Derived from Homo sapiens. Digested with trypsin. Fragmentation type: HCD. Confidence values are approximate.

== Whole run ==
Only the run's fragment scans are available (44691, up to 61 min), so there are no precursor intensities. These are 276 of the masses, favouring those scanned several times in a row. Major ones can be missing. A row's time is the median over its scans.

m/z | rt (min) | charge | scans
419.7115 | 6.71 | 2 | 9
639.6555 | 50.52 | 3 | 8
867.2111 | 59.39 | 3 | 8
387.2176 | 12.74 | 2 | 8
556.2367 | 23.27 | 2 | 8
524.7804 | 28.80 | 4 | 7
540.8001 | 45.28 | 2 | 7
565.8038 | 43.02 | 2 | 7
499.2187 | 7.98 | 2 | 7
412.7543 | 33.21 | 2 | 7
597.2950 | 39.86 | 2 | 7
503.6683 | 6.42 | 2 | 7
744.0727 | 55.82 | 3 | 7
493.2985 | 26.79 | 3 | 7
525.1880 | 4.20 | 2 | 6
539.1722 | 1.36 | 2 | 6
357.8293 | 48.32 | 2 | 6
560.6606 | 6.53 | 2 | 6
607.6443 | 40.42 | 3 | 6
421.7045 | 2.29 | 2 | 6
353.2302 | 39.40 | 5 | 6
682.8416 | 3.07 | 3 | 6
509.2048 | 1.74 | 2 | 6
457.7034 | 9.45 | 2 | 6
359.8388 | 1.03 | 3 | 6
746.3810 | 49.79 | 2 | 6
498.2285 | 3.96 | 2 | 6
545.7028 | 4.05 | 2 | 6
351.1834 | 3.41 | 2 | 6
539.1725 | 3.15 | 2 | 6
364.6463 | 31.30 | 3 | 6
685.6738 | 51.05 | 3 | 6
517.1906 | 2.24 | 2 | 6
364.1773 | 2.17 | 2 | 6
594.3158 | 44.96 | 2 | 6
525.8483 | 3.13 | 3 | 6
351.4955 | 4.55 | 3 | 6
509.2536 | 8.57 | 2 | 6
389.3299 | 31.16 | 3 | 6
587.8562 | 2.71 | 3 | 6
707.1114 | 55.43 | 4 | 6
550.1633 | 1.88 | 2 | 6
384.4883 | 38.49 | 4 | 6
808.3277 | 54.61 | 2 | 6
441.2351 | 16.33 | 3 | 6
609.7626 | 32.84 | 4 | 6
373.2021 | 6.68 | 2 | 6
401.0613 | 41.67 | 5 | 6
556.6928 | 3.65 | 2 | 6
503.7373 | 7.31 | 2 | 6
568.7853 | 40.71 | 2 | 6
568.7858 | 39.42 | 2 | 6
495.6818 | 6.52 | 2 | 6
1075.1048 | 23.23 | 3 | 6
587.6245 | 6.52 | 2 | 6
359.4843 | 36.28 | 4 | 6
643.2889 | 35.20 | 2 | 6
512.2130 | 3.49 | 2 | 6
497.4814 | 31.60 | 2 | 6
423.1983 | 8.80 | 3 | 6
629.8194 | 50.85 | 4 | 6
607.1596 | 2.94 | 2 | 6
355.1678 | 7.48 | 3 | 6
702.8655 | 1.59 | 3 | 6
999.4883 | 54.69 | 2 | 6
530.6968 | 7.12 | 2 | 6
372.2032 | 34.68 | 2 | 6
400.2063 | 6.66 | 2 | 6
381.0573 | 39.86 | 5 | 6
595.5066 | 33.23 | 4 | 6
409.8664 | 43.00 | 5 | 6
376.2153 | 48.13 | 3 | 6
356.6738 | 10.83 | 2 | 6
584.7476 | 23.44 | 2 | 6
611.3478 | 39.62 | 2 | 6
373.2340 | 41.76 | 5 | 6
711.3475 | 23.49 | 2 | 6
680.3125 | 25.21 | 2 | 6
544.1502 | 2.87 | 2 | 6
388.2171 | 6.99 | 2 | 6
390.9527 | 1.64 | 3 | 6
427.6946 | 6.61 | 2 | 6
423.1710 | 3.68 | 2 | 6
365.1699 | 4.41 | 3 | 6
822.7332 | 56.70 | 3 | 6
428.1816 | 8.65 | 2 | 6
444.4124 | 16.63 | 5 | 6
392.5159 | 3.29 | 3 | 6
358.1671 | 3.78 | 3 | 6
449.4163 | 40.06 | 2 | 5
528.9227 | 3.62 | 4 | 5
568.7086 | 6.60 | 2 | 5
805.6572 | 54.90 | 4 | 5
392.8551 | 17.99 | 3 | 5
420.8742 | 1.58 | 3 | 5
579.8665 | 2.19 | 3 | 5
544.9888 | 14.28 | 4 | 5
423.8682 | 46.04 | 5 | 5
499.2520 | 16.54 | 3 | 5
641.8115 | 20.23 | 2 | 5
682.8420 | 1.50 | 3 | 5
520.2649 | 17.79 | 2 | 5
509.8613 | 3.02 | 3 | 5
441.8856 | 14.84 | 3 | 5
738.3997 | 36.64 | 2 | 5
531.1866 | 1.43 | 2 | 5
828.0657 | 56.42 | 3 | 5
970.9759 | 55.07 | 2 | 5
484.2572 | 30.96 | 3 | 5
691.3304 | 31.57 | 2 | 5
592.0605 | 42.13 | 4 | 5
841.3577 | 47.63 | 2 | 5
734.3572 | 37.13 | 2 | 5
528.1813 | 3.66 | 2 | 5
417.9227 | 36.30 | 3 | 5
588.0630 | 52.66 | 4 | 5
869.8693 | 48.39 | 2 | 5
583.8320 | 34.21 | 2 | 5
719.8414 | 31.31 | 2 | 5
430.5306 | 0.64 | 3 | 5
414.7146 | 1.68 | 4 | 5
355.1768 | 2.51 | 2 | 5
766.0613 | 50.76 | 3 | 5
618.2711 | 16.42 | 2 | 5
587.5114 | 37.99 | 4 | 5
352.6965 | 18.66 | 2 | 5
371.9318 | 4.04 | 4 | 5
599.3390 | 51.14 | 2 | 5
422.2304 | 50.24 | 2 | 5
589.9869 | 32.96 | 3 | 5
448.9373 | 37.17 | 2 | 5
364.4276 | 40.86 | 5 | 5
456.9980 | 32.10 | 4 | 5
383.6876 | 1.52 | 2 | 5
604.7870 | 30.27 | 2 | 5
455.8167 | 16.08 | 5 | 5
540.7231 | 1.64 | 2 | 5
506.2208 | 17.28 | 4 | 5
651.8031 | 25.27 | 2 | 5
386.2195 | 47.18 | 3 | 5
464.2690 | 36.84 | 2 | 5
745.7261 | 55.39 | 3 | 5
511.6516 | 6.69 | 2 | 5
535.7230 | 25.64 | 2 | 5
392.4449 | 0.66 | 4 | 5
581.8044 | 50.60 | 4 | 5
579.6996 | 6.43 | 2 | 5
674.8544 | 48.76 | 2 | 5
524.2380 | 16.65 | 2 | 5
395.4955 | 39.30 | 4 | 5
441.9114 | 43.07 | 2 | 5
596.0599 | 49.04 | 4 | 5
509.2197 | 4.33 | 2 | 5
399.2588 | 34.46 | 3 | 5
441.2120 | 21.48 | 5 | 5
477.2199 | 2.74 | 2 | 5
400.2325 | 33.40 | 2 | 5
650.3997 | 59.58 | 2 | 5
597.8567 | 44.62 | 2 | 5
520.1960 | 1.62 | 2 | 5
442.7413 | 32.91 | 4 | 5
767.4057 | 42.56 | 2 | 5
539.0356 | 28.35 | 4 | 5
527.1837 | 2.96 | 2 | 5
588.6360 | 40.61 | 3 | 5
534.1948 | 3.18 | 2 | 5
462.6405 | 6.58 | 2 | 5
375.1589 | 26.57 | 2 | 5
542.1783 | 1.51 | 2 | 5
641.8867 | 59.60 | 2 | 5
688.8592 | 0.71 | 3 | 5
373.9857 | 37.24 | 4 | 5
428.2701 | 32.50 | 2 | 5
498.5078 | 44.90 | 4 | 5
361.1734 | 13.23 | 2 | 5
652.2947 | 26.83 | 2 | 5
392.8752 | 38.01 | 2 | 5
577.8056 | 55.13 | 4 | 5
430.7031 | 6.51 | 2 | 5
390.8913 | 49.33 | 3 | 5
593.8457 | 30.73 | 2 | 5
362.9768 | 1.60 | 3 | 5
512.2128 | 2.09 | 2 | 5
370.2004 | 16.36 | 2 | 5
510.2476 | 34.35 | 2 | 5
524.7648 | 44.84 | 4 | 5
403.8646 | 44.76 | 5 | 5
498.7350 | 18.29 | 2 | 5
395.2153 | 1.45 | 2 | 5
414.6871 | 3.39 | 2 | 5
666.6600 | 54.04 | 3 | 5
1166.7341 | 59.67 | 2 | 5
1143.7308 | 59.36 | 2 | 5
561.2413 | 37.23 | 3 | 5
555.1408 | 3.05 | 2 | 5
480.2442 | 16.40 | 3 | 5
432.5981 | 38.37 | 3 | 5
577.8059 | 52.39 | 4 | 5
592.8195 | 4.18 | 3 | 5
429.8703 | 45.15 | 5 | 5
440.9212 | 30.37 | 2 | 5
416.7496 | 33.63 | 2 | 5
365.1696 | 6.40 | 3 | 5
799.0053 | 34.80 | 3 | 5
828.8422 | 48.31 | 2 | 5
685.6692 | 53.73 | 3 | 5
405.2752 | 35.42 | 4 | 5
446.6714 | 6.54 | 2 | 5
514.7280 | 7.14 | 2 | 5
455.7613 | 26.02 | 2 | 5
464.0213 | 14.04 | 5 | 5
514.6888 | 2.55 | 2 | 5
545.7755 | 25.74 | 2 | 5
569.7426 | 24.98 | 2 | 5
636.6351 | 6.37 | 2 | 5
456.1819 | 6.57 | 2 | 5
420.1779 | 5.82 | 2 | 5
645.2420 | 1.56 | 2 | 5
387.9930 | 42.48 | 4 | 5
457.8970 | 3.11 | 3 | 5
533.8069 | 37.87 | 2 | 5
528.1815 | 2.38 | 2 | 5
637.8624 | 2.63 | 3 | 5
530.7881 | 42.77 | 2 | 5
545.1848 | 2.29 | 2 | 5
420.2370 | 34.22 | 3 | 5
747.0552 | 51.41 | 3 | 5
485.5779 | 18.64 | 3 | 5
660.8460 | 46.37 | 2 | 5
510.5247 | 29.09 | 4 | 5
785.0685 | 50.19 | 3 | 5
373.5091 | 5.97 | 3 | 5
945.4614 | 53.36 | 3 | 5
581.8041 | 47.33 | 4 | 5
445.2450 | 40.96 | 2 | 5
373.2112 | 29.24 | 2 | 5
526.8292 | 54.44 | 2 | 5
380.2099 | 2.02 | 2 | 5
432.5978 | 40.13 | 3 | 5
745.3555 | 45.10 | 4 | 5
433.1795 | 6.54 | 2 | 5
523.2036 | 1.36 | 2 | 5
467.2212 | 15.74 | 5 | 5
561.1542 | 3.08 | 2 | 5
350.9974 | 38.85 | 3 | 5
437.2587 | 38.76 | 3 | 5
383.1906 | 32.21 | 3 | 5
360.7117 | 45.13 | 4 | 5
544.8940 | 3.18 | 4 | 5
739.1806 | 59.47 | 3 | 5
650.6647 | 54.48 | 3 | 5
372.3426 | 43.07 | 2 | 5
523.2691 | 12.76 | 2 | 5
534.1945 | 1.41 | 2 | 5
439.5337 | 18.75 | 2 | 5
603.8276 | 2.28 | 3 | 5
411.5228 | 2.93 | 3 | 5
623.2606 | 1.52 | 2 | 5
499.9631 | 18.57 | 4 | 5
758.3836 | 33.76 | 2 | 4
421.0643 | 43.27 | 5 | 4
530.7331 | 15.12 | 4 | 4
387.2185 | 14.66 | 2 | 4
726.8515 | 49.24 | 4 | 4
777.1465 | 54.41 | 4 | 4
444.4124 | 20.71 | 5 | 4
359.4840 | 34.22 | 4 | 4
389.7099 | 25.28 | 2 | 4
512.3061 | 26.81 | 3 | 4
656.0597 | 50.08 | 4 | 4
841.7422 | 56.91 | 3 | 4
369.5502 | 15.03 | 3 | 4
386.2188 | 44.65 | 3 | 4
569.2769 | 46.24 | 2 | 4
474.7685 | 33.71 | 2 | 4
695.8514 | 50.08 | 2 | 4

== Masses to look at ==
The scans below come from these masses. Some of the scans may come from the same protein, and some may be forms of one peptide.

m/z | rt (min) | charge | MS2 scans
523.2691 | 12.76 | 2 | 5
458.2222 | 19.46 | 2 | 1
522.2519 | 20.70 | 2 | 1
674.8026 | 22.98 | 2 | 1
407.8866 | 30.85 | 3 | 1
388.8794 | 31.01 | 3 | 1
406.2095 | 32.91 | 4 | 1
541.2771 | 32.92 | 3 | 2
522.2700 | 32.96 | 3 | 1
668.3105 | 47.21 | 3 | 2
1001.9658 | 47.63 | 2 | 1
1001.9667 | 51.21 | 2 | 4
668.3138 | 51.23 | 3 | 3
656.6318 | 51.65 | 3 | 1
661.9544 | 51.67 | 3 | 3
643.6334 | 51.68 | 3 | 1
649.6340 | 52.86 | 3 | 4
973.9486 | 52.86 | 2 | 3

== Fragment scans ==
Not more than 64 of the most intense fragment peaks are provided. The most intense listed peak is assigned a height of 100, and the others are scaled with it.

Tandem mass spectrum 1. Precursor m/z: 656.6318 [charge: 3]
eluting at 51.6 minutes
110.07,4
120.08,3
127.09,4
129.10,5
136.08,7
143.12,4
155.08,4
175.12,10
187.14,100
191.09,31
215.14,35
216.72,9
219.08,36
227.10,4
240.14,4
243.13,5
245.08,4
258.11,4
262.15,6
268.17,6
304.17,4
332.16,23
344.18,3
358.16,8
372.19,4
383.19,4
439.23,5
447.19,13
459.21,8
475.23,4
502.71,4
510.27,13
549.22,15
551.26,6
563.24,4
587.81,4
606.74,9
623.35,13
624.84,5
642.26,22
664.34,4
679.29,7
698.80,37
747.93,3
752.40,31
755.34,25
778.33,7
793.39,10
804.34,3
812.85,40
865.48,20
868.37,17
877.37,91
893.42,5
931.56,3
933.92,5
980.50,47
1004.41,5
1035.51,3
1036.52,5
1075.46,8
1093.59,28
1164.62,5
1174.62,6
Proposed peptide: TLEDILADAPESQNNC(cam)R with a sodium ion in place of a proton (+21.982 Da) (unlocalised)
Conf.: probable, 90%
Fragment matches: y1 175.12; a2 187.14; b2 215.14; int. PE 227.10; int. LE 243.13; int. ED 245.08; b3 344.18; int. LED 358.16; b4 459.21; y8^2 502.71; y4 563.24; y10^2 606.74; y11^2 642.26; y12^2 698.80; y13^2 755.34; y6 778.33; y14-NH3^2 804.34; y14^2 812.85; y15-H2O^2 868.37; y15^2 877.37; b8 893.42; y16^2 933.92; y8 1004.41; y9 1075.46

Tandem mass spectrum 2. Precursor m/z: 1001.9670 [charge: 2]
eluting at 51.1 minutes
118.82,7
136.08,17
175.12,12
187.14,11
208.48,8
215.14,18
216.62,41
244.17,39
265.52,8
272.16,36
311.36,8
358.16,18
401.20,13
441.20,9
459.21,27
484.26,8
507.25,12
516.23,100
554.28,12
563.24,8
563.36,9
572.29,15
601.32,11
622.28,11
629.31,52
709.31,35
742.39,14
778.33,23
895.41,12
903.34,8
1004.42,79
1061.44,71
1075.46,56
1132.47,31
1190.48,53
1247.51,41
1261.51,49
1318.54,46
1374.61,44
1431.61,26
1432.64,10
Against scan 1, the neutral mass is about 35.05 Da heavier. The peaks in common include that scan's y1, y4, y6, y8 and y9.
Proposed peptide: (cam)-TLEDILADAPESQNNC(cam)R
Conf.: uncertain, 50%
Next best: TLE(cam)DILADAPESQNNC(cam)R (outside chance, 15%)
Fragment matches (top candidate): y1 175.12; a2 244.17; b2 272.16; int. LED 358.16; b3 401.20; b4 516.23; y4 563.24; a5 601.32; b5 629.31; b6 742.39; y6 778.33; y8 1004.42; y9 1075.46; y10 1190.48; y11 1261.51; y12 1374.61

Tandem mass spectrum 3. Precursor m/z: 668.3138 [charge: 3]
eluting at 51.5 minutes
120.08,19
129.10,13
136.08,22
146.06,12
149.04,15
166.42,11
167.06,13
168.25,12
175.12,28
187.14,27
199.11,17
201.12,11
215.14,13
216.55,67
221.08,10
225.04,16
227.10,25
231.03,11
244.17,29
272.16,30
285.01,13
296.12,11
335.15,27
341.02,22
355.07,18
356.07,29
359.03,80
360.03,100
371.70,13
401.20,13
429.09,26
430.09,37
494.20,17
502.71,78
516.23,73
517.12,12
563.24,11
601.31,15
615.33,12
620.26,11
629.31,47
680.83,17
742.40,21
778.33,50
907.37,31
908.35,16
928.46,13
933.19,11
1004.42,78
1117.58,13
Proposed peptide: (cam)-TLEDILADAPESQNNC(cam)R
Conf.: uncertain, 45%
Next best: TLE(cam)DILADAPESQNNC(cam)R (outside chance, 25%)
Fragment matches (top candidate): y1 175.12; int. PE-CO 199.11; int. PE 227.10; a2 244.17; b2 272.16; y2 335.15; b3 401.20; y8-NH3^2 494.20; y8^2 502.71; b4 516.23; y4 563.24; b5 629.31; b6 742.40; y6 778.33; y7 907.37; b8 928.46; y8 1004.42

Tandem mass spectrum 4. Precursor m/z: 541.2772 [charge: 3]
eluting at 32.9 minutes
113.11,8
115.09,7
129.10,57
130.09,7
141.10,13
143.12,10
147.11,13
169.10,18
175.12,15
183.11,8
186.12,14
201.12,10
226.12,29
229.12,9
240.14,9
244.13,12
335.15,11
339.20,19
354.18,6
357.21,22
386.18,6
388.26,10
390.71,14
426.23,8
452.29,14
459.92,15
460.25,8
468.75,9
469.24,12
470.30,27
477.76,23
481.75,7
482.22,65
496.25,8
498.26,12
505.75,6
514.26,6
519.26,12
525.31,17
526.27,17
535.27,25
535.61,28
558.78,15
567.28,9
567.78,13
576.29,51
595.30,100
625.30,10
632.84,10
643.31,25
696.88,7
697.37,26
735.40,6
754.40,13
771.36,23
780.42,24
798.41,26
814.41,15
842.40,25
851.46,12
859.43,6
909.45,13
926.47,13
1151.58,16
Proposed peptide: EDRLEQAK(cam)LFC(cam)R
Conf.: probable, 90%
Fragment matches: y1 175.12; y2 335.15; b6^2 386.18; y5^2 390.71; y6^2 426.23; y10^3 459.92; y7-NH3^2 481.75; y3 482.22; b4-H2O 496.25; y11^3 498.26; b8-NH3^2 505.75; b4 514.26; prec-H2O^3 535.27; prec-NH3^3 535.61; y4 595.30; b5-H2O 625.30; b5 643.31; b6 771.36; y5 780.42; a7 814.41; b7 842.40; y6 851.46

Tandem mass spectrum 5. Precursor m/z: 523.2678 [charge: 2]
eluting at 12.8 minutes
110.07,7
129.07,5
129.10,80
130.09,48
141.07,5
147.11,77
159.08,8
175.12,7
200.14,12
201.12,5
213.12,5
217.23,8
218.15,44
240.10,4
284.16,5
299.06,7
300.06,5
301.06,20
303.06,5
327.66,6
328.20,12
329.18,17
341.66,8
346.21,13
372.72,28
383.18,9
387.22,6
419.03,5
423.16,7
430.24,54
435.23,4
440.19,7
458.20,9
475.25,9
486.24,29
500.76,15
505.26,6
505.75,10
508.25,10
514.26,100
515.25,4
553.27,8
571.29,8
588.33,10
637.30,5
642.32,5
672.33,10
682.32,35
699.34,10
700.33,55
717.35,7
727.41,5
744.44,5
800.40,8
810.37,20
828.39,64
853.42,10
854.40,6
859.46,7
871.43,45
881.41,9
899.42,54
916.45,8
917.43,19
Proposed peptide: (cam)-EDRLEQAK
Conf.: favoured, 80%
Next best: E(cam)DRLEQAK (outside chance, 5%)
Fragment matches (top candidate): y1-H2O 129.10; y1-NH3 130.09; y1 147.11; a1 159.08; y2-H2O 200.14; y2-NH3 201.12; y2 218.15; y3-H2O 328.20; y3-NH3 329.18; b5-H2O^2 341.66; y3 346.21; y6^2 372.72; y7^2 430.24; b3-H2O 440.19; b3 458.20; y4 475.25; prec-H2O^2 514.26; b4-H2O 553.27; b4 571.29; y5 588.33; a5 672.33; b5-H2O 682.32; b5 700.33; y6-NH3 727.41; y6 744.44; a6 800.40; b6-H2O 810.37; b6 828.39; y7 859.46; a7 871.43; b7-H2O 881.41; b7 899.42

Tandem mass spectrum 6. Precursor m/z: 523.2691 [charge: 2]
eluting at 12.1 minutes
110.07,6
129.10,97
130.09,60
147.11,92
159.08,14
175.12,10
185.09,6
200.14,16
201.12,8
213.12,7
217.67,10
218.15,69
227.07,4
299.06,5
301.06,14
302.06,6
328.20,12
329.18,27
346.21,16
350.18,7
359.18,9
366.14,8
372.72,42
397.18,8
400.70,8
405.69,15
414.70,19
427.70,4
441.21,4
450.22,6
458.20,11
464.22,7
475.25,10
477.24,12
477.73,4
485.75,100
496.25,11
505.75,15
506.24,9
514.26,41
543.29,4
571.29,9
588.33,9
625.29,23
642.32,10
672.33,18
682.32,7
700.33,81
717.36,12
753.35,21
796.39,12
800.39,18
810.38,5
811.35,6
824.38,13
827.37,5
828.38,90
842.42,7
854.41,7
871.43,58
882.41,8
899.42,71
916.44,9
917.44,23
Proposed peptide: (cam)-EDRLEQAK
Conf.: uncertain, 45%
Next best: ED(cam)RLEQAK (outside chance, 15%); E(cam)DRLEQAK (outside chance, 10%)
Fragment matches (top candidate): y1-H2O 129.10; y1-NH3 130.09; y1 147.11; a1 159.08; y2-H2O 200.14; y2-NH3 201.12; y2 218.15; y3-H2O 328.20; y3-NH3 329.18; y3 346.21; y6^2 372.72; b6-H2O^2 405.69; b6^2 414.70; b7-H2O^2 441.21; b7^2 450.22; b3 458.20; y4 475.25; prec-H2O^2 514.26; a4 543.29; b4 571.29; y5 588.33; a5 672.33; b5-H2O 682.32; b5 700.33; a6 800.39; b6-H2O 810.38; b6-NH3 811.35; b6 828.38; a7 871.43; b7 899.42

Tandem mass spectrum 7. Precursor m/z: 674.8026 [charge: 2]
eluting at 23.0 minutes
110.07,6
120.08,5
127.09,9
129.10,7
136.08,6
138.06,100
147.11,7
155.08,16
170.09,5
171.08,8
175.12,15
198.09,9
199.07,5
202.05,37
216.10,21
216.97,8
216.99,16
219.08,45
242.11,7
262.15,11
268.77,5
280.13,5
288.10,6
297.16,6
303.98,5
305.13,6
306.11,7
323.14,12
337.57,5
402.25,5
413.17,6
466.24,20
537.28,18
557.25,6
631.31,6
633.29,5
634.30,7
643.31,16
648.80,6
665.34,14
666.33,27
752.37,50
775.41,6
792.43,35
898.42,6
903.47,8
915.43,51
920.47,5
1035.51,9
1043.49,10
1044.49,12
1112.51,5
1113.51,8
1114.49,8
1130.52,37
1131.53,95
Proposed peptide: AM(ox)SQYSQAGFSR
Conf.: secure, 99%
Fragment matches: imm F 120.08; imm Y 136.08; b2-CH4SO 155.08; y1 175.12; b2 219.08; b3-CH4SO 242.11; y2 262.15; b3-H2O 288.10; b3 306.11; y4 466.24; y5 537.28; y10-NH3^2 557.25; y6 665.34; y7 752.37; y8 915.43; y9 1043.49; y9 isotope 1044.49; y10-H2O 1112.51; y10 1130.52

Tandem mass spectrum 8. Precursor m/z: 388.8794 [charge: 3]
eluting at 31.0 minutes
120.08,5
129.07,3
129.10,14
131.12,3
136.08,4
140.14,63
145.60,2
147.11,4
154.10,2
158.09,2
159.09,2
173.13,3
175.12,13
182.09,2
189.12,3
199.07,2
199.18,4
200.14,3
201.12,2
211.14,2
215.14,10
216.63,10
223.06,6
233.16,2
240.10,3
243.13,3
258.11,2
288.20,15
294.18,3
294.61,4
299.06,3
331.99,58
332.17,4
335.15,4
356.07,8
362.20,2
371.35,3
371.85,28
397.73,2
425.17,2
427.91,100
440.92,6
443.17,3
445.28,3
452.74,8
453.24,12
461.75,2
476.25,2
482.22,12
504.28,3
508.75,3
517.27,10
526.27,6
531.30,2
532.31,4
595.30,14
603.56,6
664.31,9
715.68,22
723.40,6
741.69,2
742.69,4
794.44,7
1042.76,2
Against scan 4, the neutral mass is about 457.19 Da lighter. Shared peaks include scan 4's y1, y2, y3 and y4.
Proposed peptide: LEQAKLFC(cam)R
Conf.: secure, 99%
Fragment matches: imm F 120.08; y1-NH3 158.09; y1 175.12; a2 215.14; b2 243.13; y2 335.15; y5^2 362.20; y6^2 397.73; y7-NH3^2 453.24; y7^2 461.75; y3 482.22; y8-H2O^2 517.27; y8^2 526.27; y4 595.30; y5 723.40; y6 794.44

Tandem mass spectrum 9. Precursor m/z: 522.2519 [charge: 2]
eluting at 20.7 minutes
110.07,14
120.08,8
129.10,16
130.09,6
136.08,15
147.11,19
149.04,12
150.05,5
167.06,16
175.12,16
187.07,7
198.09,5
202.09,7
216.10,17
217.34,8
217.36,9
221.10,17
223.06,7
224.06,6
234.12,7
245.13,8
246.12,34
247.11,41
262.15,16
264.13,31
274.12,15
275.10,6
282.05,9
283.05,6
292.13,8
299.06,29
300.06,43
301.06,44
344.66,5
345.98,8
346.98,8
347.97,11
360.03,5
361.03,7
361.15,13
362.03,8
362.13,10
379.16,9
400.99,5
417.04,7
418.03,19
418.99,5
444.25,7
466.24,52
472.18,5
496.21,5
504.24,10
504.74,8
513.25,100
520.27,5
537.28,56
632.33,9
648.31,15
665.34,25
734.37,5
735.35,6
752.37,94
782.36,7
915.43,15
Against scan 7, the neutral mass is about 305.10 Da lighter. Recurring here: that scan's y1, y2, y4, y5, y6, y7 and y8.
Proposed peptide: QYSQAGFSR
Conf.: secure, 99%
Fragment matches: imm F 120.08; imm Y 136.08; y1 175.12; int. SQ-H2O 198.09; int. SQ 216.10; y2-NH3 245.13; y2 262.15; a2 264.13; b2-H2O 274.12; b2-NH3 275.10; b2 292.13; b3-H2O 361.15; b3-NH3 362.13; b3 379.16; y4 466.24; prec-H2O^2 513.25; y5 537.28; y6-NH3 648.31; y6 665.34; y7-H2O 734.37; y7-NH3 735.35; y7 752.37; b7 782.36; y8 915.43

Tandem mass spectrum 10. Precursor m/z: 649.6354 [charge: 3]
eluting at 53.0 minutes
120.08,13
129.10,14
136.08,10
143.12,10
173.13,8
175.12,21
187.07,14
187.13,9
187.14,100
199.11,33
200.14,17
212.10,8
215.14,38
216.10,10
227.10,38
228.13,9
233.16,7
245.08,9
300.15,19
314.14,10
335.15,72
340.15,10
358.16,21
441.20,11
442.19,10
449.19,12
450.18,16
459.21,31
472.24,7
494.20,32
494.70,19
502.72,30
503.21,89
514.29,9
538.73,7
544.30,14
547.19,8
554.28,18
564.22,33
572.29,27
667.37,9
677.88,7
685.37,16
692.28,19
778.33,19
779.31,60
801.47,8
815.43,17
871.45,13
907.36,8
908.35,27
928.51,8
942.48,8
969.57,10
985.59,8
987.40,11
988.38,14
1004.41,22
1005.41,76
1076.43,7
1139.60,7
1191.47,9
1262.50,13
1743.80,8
Relative to scan 1, the neutral mass is about 20.99 Da lighter. The peaks in common include that scan's b2, b4 and y1.
Proposed peptide: TLEDILADAPESQNN(deam)C(cam)R
Conf.: probable, 90%
Next best: TLEDILADAPESQN(deam)NC(cam)R (outside chance, 10%)
Fragment matches (top candidate): y1 175.12; int. AD 187.07; a2 187.14; int. PE-CO 199.11; b2 215.14; int. SQ 216.10; int. PE 227.10; int. ED 245.08; int. LAD 300.15; int. PES 314.14; y2 335.15; int. LED-H2O 340.15; int. LED 358.16; b4-H2O 441.20; int. PESQ 442.19; y3 450.18; b4 459.21; y8-H2O^2 494.20; y8-NH3^2 494.70; y8^2 503.21; y9^2 538.73; a5 544.30; y4-NH3 547.19; b5-H2O 554.28; y4 564.22; b5 572.29; b6-H2O 667.37; b6 685.37; y5 692.28; y6 779.31; b8 871.45; y7 908.35; b9 942.48; y8-H2O 987.40; y8-NH3 988.38; y8 1005.41; y9 1076.43; y10 1191.47; y11 1262.50

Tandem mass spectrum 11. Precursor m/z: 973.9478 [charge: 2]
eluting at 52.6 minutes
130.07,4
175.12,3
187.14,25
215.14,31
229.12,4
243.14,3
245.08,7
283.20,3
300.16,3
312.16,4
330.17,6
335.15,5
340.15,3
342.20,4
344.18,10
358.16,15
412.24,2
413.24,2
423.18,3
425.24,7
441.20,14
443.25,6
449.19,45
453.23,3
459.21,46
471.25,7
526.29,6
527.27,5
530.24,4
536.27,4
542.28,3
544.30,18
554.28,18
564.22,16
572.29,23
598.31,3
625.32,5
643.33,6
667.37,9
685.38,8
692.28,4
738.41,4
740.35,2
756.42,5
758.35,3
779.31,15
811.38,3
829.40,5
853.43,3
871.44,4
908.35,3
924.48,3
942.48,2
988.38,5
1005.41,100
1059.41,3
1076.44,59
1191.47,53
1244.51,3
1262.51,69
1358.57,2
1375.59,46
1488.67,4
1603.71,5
The same neutral mass as scan 10, at another charge and at about the same time. A modification may sit on another residue here, which would move the fragments between the two sites. Recurring here: that scan's y4, y5, y6, y7, y8, y9, y10 and y11.
Proposed peptide: TLEDILADAPESQN(deam)NC(cam)R
Conf.: secure, 98%
Fragment matches: y1 175.12; a2 187.14; b2 215.14; int. DI 229.12; int. LE 243.14; int. ED 245.08; int. LAD 300.16; y2 335.15; int. LED-H2O 340.15; int. DIL 342.20; b3 344.18; int. LED 358.16; int. DILA 413.24; b4-H2O 441.20; y3 449.19; b4 459.21; int. LEDI 471.25; a5 544.30; b5-H2O 554.28; y4 564.22; b5 572.29; b6-H2O 667.37; b6 685.38; y5 692.28; b7-H2O 738.41; b7 756.42; y6 779.31; b8-H2O 853.43; b8 871.44; y7 908.35; b9-H2O 924.48; b9 942.48; y8-NH3 988.38; y8 1005.41; y9-NH3 1059.41; y9 1076.44; y10 1191.47; y11-H2O 1244.51; y11 1262.51; y12-NH3 1358.57; y12 1375.59; y13 1488.67; y14 1603.71

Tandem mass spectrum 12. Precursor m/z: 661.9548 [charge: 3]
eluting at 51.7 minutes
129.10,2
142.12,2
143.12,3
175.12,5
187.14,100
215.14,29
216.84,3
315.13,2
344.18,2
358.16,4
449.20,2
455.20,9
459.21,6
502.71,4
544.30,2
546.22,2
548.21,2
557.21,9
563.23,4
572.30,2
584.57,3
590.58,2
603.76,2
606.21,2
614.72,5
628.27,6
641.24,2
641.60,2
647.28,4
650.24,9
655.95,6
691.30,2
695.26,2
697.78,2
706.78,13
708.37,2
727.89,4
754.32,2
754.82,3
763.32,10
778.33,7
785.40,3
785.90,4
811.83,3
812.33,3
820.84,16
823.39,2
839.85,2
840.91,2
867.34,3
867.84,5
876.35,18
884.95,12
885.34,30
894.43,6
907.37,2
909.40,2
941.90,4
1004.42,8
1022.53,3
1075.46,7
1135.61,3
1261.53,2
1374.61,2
Against scan 1, this peptide measures about 15.97 Da heavier. Recurring here: scan 1's b3, b4, y1, y4, y6, y8, y8^2 and y9. Shifted by that mass, divided by the ion's charge: scan 1's b8 to 909.40, y10^2 to 614.72, y11^2 to 650.24, y12^2 to 706.78, y13^2 to 763.32.
Proposed peptide: TLEDILADAPESQNNC(cam)R + a calcium ion in place of two protons (+37.947 Da) (site open)
Conf.: probable, 90%
Fragment matches: y1 175.12; a2 187.14; b2 215.14; b3 344.18; int. LED 358.16; y3 449.20; b4 459.21; y8^2 502.71; a5 544.30; y4-NH3 546.22; y4 563.23; b5 572.30; y15^3 590.58; y10-NH3^2 606.21; y10^2 614.72; y16^3 628.27; y11-H2O^2 641.24; y11^2 650.24; prec-H2O^3 655.95; y5 691.30; y12-H2O^2 697.78; y12^2 706.78; y13-H2O^2 754.32; y13-NH3^2 754.82; y13^2 763.32; y6 778.33; y14-H2O^2 811.83; y14-NH3^2 812.33; y14^2 820.84; y15-H2O^2 876.35; y7 907.37; b8 909.40; y16^2 941.90; y8 1004.42; y9 1075.46

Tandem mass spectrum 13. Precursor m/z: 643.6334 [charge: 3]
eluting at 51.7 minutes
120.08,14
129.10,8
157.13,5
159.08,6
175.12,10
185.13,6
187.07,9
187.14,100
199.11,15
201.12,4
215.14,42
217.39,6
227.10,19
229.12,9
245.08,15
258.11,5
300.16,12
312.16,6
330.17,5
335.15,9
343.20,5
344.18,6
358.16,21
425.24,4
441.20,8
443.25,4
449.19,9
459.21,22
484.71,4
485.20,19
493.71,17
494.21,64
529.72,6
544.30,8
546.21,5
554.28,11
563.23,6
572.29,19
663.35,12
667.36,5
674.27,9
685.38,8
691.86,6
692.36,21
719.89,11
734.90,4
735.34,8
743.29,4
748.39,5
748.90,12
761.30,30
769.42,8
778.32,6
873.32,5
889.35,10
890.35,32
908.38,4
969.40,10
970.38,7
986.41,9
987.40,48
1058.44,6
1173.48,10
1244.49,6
Against scan 11, this peptide measures about 18.00 Da lighter. Recurring here: that scan's b2, b3, b4, b5, b6, y1, y2 and y3. Shifted by that mass: that scan's y5 to 674.27, y6 to 761.30, y7 to 890.35, y8 to 987.40, y9 to 1058.44.
Proposed peptide: TLEDILADAPESQ(-nh3)NNC(cam)R
Conf.: uncertain, 60%
Next best: TLEDILADAPESQN(-nh3)NC(cam)R (outside chance, 15%)
Fragment matches (top candidate): int. LA-CO 157.13; int. AD-CO 159.08; y1 175.12; int. LA 185.13; int. AD 187.07; a2 187.14; int. PE-CO 199.11; int. DI-CO 201.12; b2 215.14; int. PE 227.10; int. DI 229.12; int. ED 245.08; int. ADA 258.11; int. LAD 300.16; y2 335.15; b3 344.18; int. LED 358.16; b4-H2O 441.20; y3 449.19; b4 459.21; y8-H2O^2 485.20; y8^2 494.21; y9^2 529.72; a5 544.30; y4-NH3 546.21; b5-H2O 554.28; y4 563.23; b5 572.29; b6-H2O 667.36; y5 674.27; b6 685.38; y6-H2O 743.29; y6 761.30; y7-NH3 873.32; y7 890.35; y8-H2O 969.40; y8-NH3 970.38; y8 987.40; y9 1058.44; y10 1173.48; y11 1244.49

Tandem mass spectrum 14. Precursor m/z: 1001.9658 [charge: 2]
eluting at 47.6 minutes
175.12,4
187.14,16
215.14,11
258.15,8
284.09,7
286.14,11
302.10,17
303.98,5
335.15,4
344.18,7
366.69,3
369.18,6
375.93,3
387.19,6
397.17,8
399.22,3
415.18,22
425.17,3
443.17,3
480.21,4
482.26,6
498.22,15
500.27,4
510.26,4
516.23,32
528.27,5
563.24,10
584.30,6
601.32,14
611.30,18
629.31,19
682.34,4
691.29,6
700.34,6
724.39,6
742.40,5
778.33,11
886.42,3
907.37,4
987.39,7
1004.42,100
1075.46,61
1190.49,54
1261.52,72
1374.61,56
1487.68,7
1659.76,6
Relative to scan 12, this peptide measures about 19.07 Da heavier. The peaks in common include that scan's b3, y1, y4, y5, y6, y7, y8 and y9.
Proposed peptide: TLED(cam)ILADAPESQNNC(cam)R
Conf.: probable, 90%
Fragment matches: y1 175.12; a2 187.14; b2 215.14; int. D(cam)I-CO 258.15; int. ED(cam)-H2O 284.09; int. D(cam)I 286.14; int. ED(cam) 302.10; y2 335.15; b3 344.18; int. LED(cam)-H2O 397.17; int. D(cam)IL 399.22; int. LED(cam) 415.18; b4-H2O 498.22; b4 516.23; int. LED(cam)I 528.27; y4 563.24; a5 601.32; b5-H2O 611.30; b5 629.31; y5 691.29; b6-H2O 724.39; b6 742.40; y6 778.33; y7 907.37; y8-NH3 987.39; y8 1004.42; y9 1075.46; y10 1190.49; y11 1261.52; y12 1374.61; y13 1487.68

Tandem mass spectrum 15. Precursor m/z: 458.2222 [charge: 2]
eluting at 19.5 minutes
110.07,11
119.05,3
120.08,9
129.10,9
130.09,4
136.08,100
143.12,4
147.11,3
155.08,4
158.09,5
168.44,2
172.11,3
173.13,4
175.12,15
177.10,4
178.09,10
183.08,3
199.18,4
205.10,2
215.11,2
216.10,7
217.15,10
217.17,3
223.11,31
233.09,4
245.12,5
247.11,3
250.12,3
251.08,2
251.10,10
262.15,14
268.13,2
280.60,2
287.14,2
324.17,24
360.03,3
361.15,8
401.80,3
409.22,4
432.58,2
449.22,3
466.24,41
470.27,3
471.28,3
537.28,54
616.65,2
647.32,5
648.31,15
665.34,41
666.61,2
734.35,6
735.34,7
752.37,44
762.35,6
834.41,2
Relative to scan 9, this peptide measures about 128.06 Da lighter. The peaks in common include that scan's y1, y2, y4, y5, y6 and y7. Moved by the same mass: scan 9's b3 to 251.10 (b2 here).
Proposed peptide: YSQAGFSR
Conf.: secure, 99%
Fragment matches: imm F 120.08; imm Y 136.08; y1-NH3 158.09; y1 175.12; int. GF-CO 177.10; int. GF 205.10; int. SQ 216.10; a2 223.11; b2-H2O 233.09; y2-NH3 245.12; b2 251.10; y2 262.15; int. SQA 287.14; y6-H2O^2 324.17; b3-H2O 361.15; y3 409.22; prec-H2O^2 449.22; y4 466.24; y5 537.28; y6-NH3 648.31; y6 665.34; y7-H2O 734.35; y7-NH3 735.34; y7 752.37

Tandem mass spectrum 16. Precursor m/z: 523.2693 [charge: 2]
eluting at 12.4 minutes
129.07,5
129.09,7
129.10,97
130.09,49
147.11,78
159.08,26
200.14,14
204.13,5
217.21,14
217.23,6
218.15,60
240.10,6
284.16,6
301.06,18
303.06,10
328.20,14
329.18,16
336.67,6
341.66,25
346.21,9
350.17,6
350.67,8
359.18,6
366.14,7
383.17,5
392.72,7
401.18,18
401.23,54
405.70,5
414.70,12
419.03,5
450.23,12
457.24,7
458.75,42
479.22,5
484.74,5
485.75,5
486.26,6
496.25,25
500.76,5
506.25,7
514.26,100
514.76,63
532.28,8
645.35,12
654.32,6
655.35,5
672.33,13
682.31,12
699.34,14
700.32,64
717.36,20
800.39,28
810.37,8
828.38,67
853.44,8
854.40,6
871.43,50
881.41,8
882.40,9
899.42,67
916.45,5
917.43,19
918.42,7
Proposed peptide: EDRLE(cam)QAK
Conf.: probable, 90%
Fragment matches: y1-H2O 129.10; y1-NH3 130.09; y1 147.11; y2-H2O 200.14; y2 218.15; y3-H2O 328.20; y3-NH3 329.18; b5-H2O^2 341.66; y3 346.21; b5^2 350.67; b3-H2O 383.17; y6-NH3^2 392.72; b3 401.18; y6^2 401.23; b6^2 414.70; y7-NH3^2 450.23; y7^2 458.75; b4-H2O 496.25; b4 514.26; prec-NH3^2 514.76; y4 532.28; y5 645.35; a5 672.33; b5-H2O 682.31; b5 700.32; a6 800.39; b6-H2O 810.37; b6 828.38; a7 871.43; b7-H2O 881.41; b7-NH3 882.40; b7 899.42

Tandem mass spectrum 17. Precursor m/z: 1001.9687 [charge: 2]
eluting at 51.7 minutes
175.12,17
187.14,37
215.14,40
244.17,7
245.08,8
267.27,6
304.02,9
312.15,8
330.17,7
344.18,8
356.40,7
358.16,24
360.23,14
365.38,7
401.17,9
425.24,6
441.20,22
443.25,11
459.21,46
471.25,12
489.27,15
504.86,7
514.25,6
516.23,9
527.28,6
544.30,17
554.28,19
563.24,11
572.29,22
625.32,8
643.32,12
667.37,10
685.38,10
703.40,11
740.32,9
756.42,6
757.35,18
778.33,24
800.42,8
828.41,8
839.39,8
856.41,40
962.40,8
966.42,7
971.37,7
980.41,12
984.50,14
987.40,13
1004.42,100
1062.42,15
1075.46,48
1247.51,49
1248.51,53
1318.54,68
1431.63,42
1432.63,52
The same precursor as scan 14, but 4 min later. A modification may sit on another residue here, which would move the fragments between the two sites. Recurring here: that scan's b2, b3, y1, y4, y6, y8 and y9.
Proposed peptide: TLEDILAD(cam)APESQNNC(cam)R
Conf.: probable, 90%
Fragment matches: y1 175.12; a2 187.14; b2 215.14; int. ED 245.08; b3 344.18; int. LED 358.16; b4-H2O 441.20; b4 459.21; a5 544.30; b5-H2O 554.28; y4 563.24; b5 572.29; b6-H2O 667.37; b6 685.38; b7 756.42; y6 778.33; y8-NH3 987.40; y8 1004.42; y9 1075.46; y10 1247.51; y10 isotope 1248.51; y11 1318.54; y12 1431.63; y12 isotope 1432.63

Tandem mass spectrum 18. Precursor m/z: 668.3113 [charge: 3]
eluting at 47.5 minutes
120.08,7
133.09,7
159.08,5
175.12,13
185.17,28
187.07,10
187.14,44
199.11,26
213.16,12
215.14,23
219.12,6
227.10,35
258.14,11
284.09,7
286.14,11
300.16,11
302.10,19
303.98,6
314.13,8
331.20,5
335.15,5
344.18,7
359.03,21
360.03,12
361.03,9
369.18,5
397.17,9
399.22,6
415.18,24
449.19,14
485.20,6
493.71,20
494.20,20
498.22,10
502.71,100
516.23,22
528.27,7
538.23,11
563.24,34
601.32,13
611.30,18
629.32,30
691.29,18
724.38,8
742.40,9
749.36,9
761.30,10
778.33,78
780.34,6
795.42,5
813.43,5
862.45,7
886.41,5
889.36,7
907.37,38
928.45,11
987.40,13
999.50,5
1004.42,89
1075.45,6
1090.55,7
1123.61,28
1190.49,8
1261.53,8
The same neutral mass as scan 14, in a different charge state and at about the same time. Recurring here: scan 14's y4, y5, y6, y7, y8, y9, y10 and y11.
Proposed peptide: TLED(cam)ILADAPESQNNC(cam)R
Conf.: favoured, 65%
Next best: TLE(cam)DILADAPESQNNC(cam)R (outside chance, 10%)
Fragment matches (top candidate): int. AD-CO 159.08; y1 175.12; int. AD 187.07; a2 187.14; int. PE-CO 199.11; b2 215.14; int. PE 227.10; int. D(cam)I-CO 258.14; int. ED(cam)-H2O 284.09; int. D(cam)I 286.14; int. LAD 300.16; int. ED(cam) 302.10; int. PES 314.13; y2 335.15; b3 344.18; int. LED(cam)-H2O 397.17; int. D(cam)IL 399.22; int. LED(cam) 415.18; y3 449.19; y8-H2O^2 493.71; y8-NH3^2 494.20; b4-H2O 498.22; y8^2 502.71; b4 516.23; y9^2 538.23; y4 563.24; a5 601.32; b5-H2O 611.30; b5 629.32; y5 691.29; b6-H2O 724.38; b6 742.40; y6-NH3 761.30; y6 778.33; b7-H2O 795.42; b7 813.43; y7-H2O 889.36; y7 907.37; b8 928.45; y8-NH3 987.40; b9 999.50; y8 1004.42; y9 1075.45; y10 1190.49; y11 1261.53

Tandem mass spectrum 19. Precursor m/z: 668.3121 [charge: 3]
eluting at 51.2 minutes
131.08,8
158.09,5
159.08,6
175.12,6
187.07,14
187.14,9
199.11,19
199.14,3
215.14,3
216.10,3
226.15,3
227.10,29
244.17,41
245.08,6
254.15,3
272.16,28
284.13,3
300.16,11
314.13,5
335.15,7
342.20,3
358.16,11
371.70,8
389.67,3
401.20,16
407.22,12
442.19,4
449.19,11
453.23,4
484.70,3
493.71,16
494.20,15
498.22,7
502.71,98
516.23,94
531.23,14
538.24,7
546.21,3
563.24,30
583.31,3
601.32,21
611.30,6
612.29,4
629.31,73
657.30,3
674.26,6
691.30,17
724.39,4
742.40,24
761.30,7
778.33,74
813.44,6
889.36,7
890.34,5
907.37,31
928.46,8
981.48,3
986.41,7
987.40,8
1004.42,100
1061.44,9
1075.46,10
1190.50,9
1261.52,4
The same neutral mass as scan 14, at another charge, but 4 min later. A modification may sit on another residue here, which would move the fragments between the two sites. Shared peaks include that scan's y4, y5, y6, y7, y8, y9, y10 and y11.
Proposed peptide: (cam)-TLEDILADAPESQNNC(cam)R
Conf.: favoured, 80%
Fragment matches: a1 131.08; y1-NH3 158.09; b1 159.08; y1 175.12; int. AD 187.07; int. PE-CO 199.11; int. SQ 216.10; int. PE 227.10; a2 244.17; int. ED 245.08; b2-H2O 254.15; b2 272.16; int. DAP 284.13; int. LAD 300.16; int. PES 314.13; y2 335.15; int. DIL 342.20; int. LED 358.16; y6^2 389.67; b3 401.20; int. PESQ 442.19; y3 449.19; y8-H2O^2 493.71; y8-NH3^2 494.20; b4-H2O 498.22; y8^2 502.71; b4 516.23; y9^2 538.24; y4-NH3 546.21; y4 563.24; a5 601.32; b5-H2O 611.30; b5 629.31; y5-NH3 674.26; y5 691.30; b6-H2O 724.39; b6 742.40; y6-NH3 761.30; y6 778.33; b7 813.44; y7-H2O 889.36; y7-NH3 890.34; y7 907.37; b8 928.46; b9-H2O 981.48; y8-H2O 986.41; y8-NH3 987.40; y8 1004.42; y9 1075.46; y10 1190.50; y11 1261.52

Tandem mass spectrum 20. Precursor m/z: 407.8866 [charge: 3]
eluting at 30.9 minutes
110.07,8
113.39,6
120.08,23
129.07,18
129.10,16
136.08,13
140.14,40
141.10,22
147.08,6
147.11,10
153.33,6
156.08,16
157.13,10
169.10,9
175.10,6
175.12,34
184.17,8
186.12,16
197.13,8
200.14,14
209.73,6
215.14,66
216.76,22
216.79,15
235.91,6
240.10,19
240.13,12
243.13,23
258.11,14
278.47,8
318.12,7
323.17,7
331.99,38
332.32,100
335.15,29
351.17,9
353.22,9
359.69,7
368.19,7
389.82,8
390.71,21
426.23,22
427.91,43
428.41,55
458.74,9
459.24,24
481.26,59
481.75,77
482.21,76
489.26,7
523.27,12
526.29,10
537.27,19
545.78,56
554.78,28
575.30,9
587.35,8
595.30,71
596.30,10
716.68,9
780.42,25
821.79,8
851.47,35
Compared with scan 8, this peptide measures about 57.02 Da heavier. The peaks in common include that scan's b2, y1, y2, y3 and y4. Moved by the same mass, divided by the ion's charge: scan 8's y5 to 780.42, y5^2 to 390.71, y6 to 851.47, y6^2 to 426.23, y8^2 to 554.78.
Proposed peptide: LEQAK(cam)LFC(cam)R
Conf.: probable, 90%
Fragment matches: imm F 120.08; y1 175.12; a2 215.14; int. EQ-H2O 240.10; b2 243.13; int. EQ 258.11; y2-NH3 318.12; y2 335.15; y5^2 390.71; y6^2 426.23; y7-NH3^2 481.75; y3 482.21; y8-H2O^2 545.78; y8^2 554.78; y4 595.30; y5 780.42; y6 851.47

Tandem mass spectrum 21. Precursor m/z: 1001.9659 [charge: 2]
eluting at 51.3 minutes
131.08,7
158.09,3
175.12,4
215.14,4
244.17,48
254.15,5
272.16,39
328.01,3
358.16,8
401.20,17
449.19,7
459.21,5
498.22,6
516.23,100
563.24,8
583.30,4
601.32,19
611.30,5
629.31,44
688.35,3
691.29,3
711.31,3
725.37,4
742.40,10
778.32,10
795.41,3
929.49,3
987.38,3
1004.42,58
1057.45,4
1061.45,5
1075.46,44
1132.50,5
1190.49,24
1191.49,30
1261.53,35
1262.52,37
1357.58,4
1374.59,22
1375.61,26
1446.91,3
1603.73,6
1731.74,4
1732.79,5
The same precursor as scan 14, but 4 min later. A modification may sit on another residue here, which would move the fragments between the two sites. Recurring here: scan 14's y1, y4, y5, y6, y8, y9, y10 and y11.
Proposed peptide: (cam)-TLEDILADAPESQNNC(cam)R
Conf.: favoured, 70%
Fragment matches: a1 131.08; y1-NH3 158.09; y1 175.12; a2 244.17; b2-H2O 254.15; b2 272.16; int. LED 358.16; b3 401.20; y3 449.19; b4-H2O 498.22; b4 516.23; y4 563.24; a5 601.32; b5-H2O 611.30; b5 629.31; y5 691.29; b6 742.40; y6 778.32; y8 1004.42; y9-H2O 1057.45; y9 1075.46; y10 1190.49; y10 isotope 1191.49; y11 1261.53; y11 isotope 1262.52; y12-NH3 1357.58

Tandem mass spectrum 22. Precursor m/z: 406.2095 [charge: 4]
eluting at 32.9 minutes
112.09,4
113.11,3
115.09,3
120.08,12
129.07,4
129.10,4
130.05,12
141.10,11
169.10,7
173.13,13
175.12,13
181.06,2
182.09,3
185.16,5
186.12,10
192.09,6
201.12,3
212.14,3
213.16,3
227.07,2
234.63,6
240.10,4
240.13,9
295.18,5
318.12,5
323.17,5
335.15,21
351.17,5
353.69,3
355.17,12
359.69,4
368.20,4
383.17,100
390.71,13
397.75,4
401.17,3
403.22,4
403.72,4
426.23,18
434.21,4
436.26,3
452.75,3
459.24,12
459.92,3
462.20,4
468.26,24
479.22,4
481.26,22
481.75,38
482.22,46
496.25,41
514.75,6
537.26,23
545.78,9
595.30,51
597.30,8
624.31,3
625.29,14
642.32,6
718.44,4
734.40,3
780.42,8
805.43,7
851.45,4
Same neutral mass as scan 4, in a different charge state and at about the same time. Shared peaks include scan 4's y2, y3, y4, y5, y5^2, y6, y6^2 and y10^3.
Proposed peptide: EDRLEQAK(cam)LFC(cam)R
Conf.: probable, 90%
Fragment matches: imm R-NH3 112.09; imm F 120.08; y1 175.12; b3-H2O^2 192.09; b2-H2O 227.07; y2-NH3 318.12; y2 335.15; b3-H2O 383.17; y5^2 390.71; b3 401.17; y6^2 426.23; y10^3 459.92; y7-NH3^2 481.75; y3 482.22; b4-H2O 496.25; y8-H2O^2 545.78; y4 595.30; b5-H2O 625.29; y5 780.42; y6 851.45

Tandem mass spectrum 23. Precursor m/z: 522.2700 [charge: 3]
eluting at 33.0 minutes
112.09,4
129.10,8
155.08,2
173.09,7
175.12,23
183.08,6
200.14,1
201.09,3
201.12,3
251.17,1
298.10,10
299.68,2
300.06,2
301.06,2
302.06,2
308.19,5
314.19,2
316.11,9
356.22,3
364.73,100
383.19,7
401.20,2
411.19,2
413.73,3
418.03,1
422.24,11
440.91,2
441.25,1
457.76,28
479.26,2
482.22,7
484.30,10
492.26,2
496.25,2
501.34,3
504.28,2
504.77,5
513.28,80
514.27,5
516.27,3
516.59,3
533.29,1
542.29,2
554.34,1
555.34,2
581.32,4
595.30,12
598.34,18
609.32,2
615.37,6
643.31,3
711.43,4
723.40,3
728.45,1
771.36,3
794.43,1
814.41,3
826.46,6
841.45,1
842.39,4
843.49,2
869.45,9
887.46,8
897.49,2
Relative to scan 22, this peptide measures about 57.02 Da lighter. The peaks in common include scan 22's y1, y3 and y4. Shifted by that mass, divided by the ion's charge: that scan's y5 to 723.40, y6 to 794.43, y10^3 to 440.91.
Proposed peptide: EDRLEQAKLFC(cam)R
Conf.: probable, 90%
Fragment matches: imm R-NH3 112.09; y1 175.12; y10^3 440.91; y11^3 479.26; y3 482.22; b4-H2O 496.25; prec-H2O^3 516.27; prec-NH3^3 516.59; b9-H2O^2 533.29; b9^2 542.29; y4 595.30; b5 643.31; y5 723.40; b6 771.36; y6 794.43; a7 814.41; b7 842.39

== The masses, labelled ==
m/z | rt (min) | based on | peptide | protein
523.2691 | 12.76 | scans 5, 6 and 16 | EDRLE(cam)QAK | STING1
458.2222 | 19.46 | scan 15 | YSQAGFSR | STING1
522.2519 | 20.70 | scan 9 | QYSQAGFSR | STING1
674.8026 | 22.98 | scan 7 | AM(ox)SQYSQAGFSR | STING1
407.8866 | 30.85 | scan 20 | LEQAK(cam)LFC(cam)R | STING1
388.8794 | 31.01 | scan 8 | LEQAKLFC(cam)R | STING1
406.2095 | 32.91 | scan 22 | EDRLEQAK(cam)LFC(cam)R | STING1
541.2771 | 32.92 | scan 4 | EDRLEQAK(cam)LFC(cam)R | STING1
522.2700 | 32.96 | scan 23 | EDRLEQAKLFC(cam)R | STING1
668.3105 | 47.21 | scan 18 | TLED(cam)ILADAPESQNNC(cam)R (uncertain) | STING1, if the peptide is right
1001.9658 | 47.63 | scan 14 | TLED(cam)ILADAPESQNNC(cam)R | STING1
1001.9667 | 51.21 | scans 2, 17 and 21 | TLEDILAD(cam)APESQNNC(cam)R | STING1
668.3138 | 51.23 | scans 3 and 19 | (cam)-TLEDILADAPESQNNC(cam)R (uncertain) | STING1, if the peptide is right
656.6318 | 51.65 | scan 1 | TLEDILADAPESQNNC(cam)R, carrying a sodium ion in place of a proton (+21.982 Da) at an undetermined site | STING1
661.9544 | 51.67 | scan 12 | TLEDILADAPESQNNC(cam)R with a calcium ion in place of two protons (+37.947 Da); the site is not settled | STING1
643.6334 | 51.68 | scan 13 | TLEDILADAPESQ(-nh3)NNC(cam)R (uncertain) | STING1, if the peptide is right
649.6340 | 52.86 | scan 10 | TLEDILADAPESQNN(deam)C(cam)R (site uncertain) | STING1
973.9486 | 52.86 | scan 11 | TLEDILADAPESQN(deam)NC(cam)R | STING1

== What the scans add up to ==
- Scans 1, 4, 5, 7, 8, 9, 10, 11, 12, 14, 15, 16, 17, 20, 22 and 23: 7 peptides of Stimulator of interferon genes protein (STING1, Q86WV6). These scans cover residues 270-310 of its 379 residues. Scans 2, 3, 6, 13, 18, 19 and 21 may belong here too.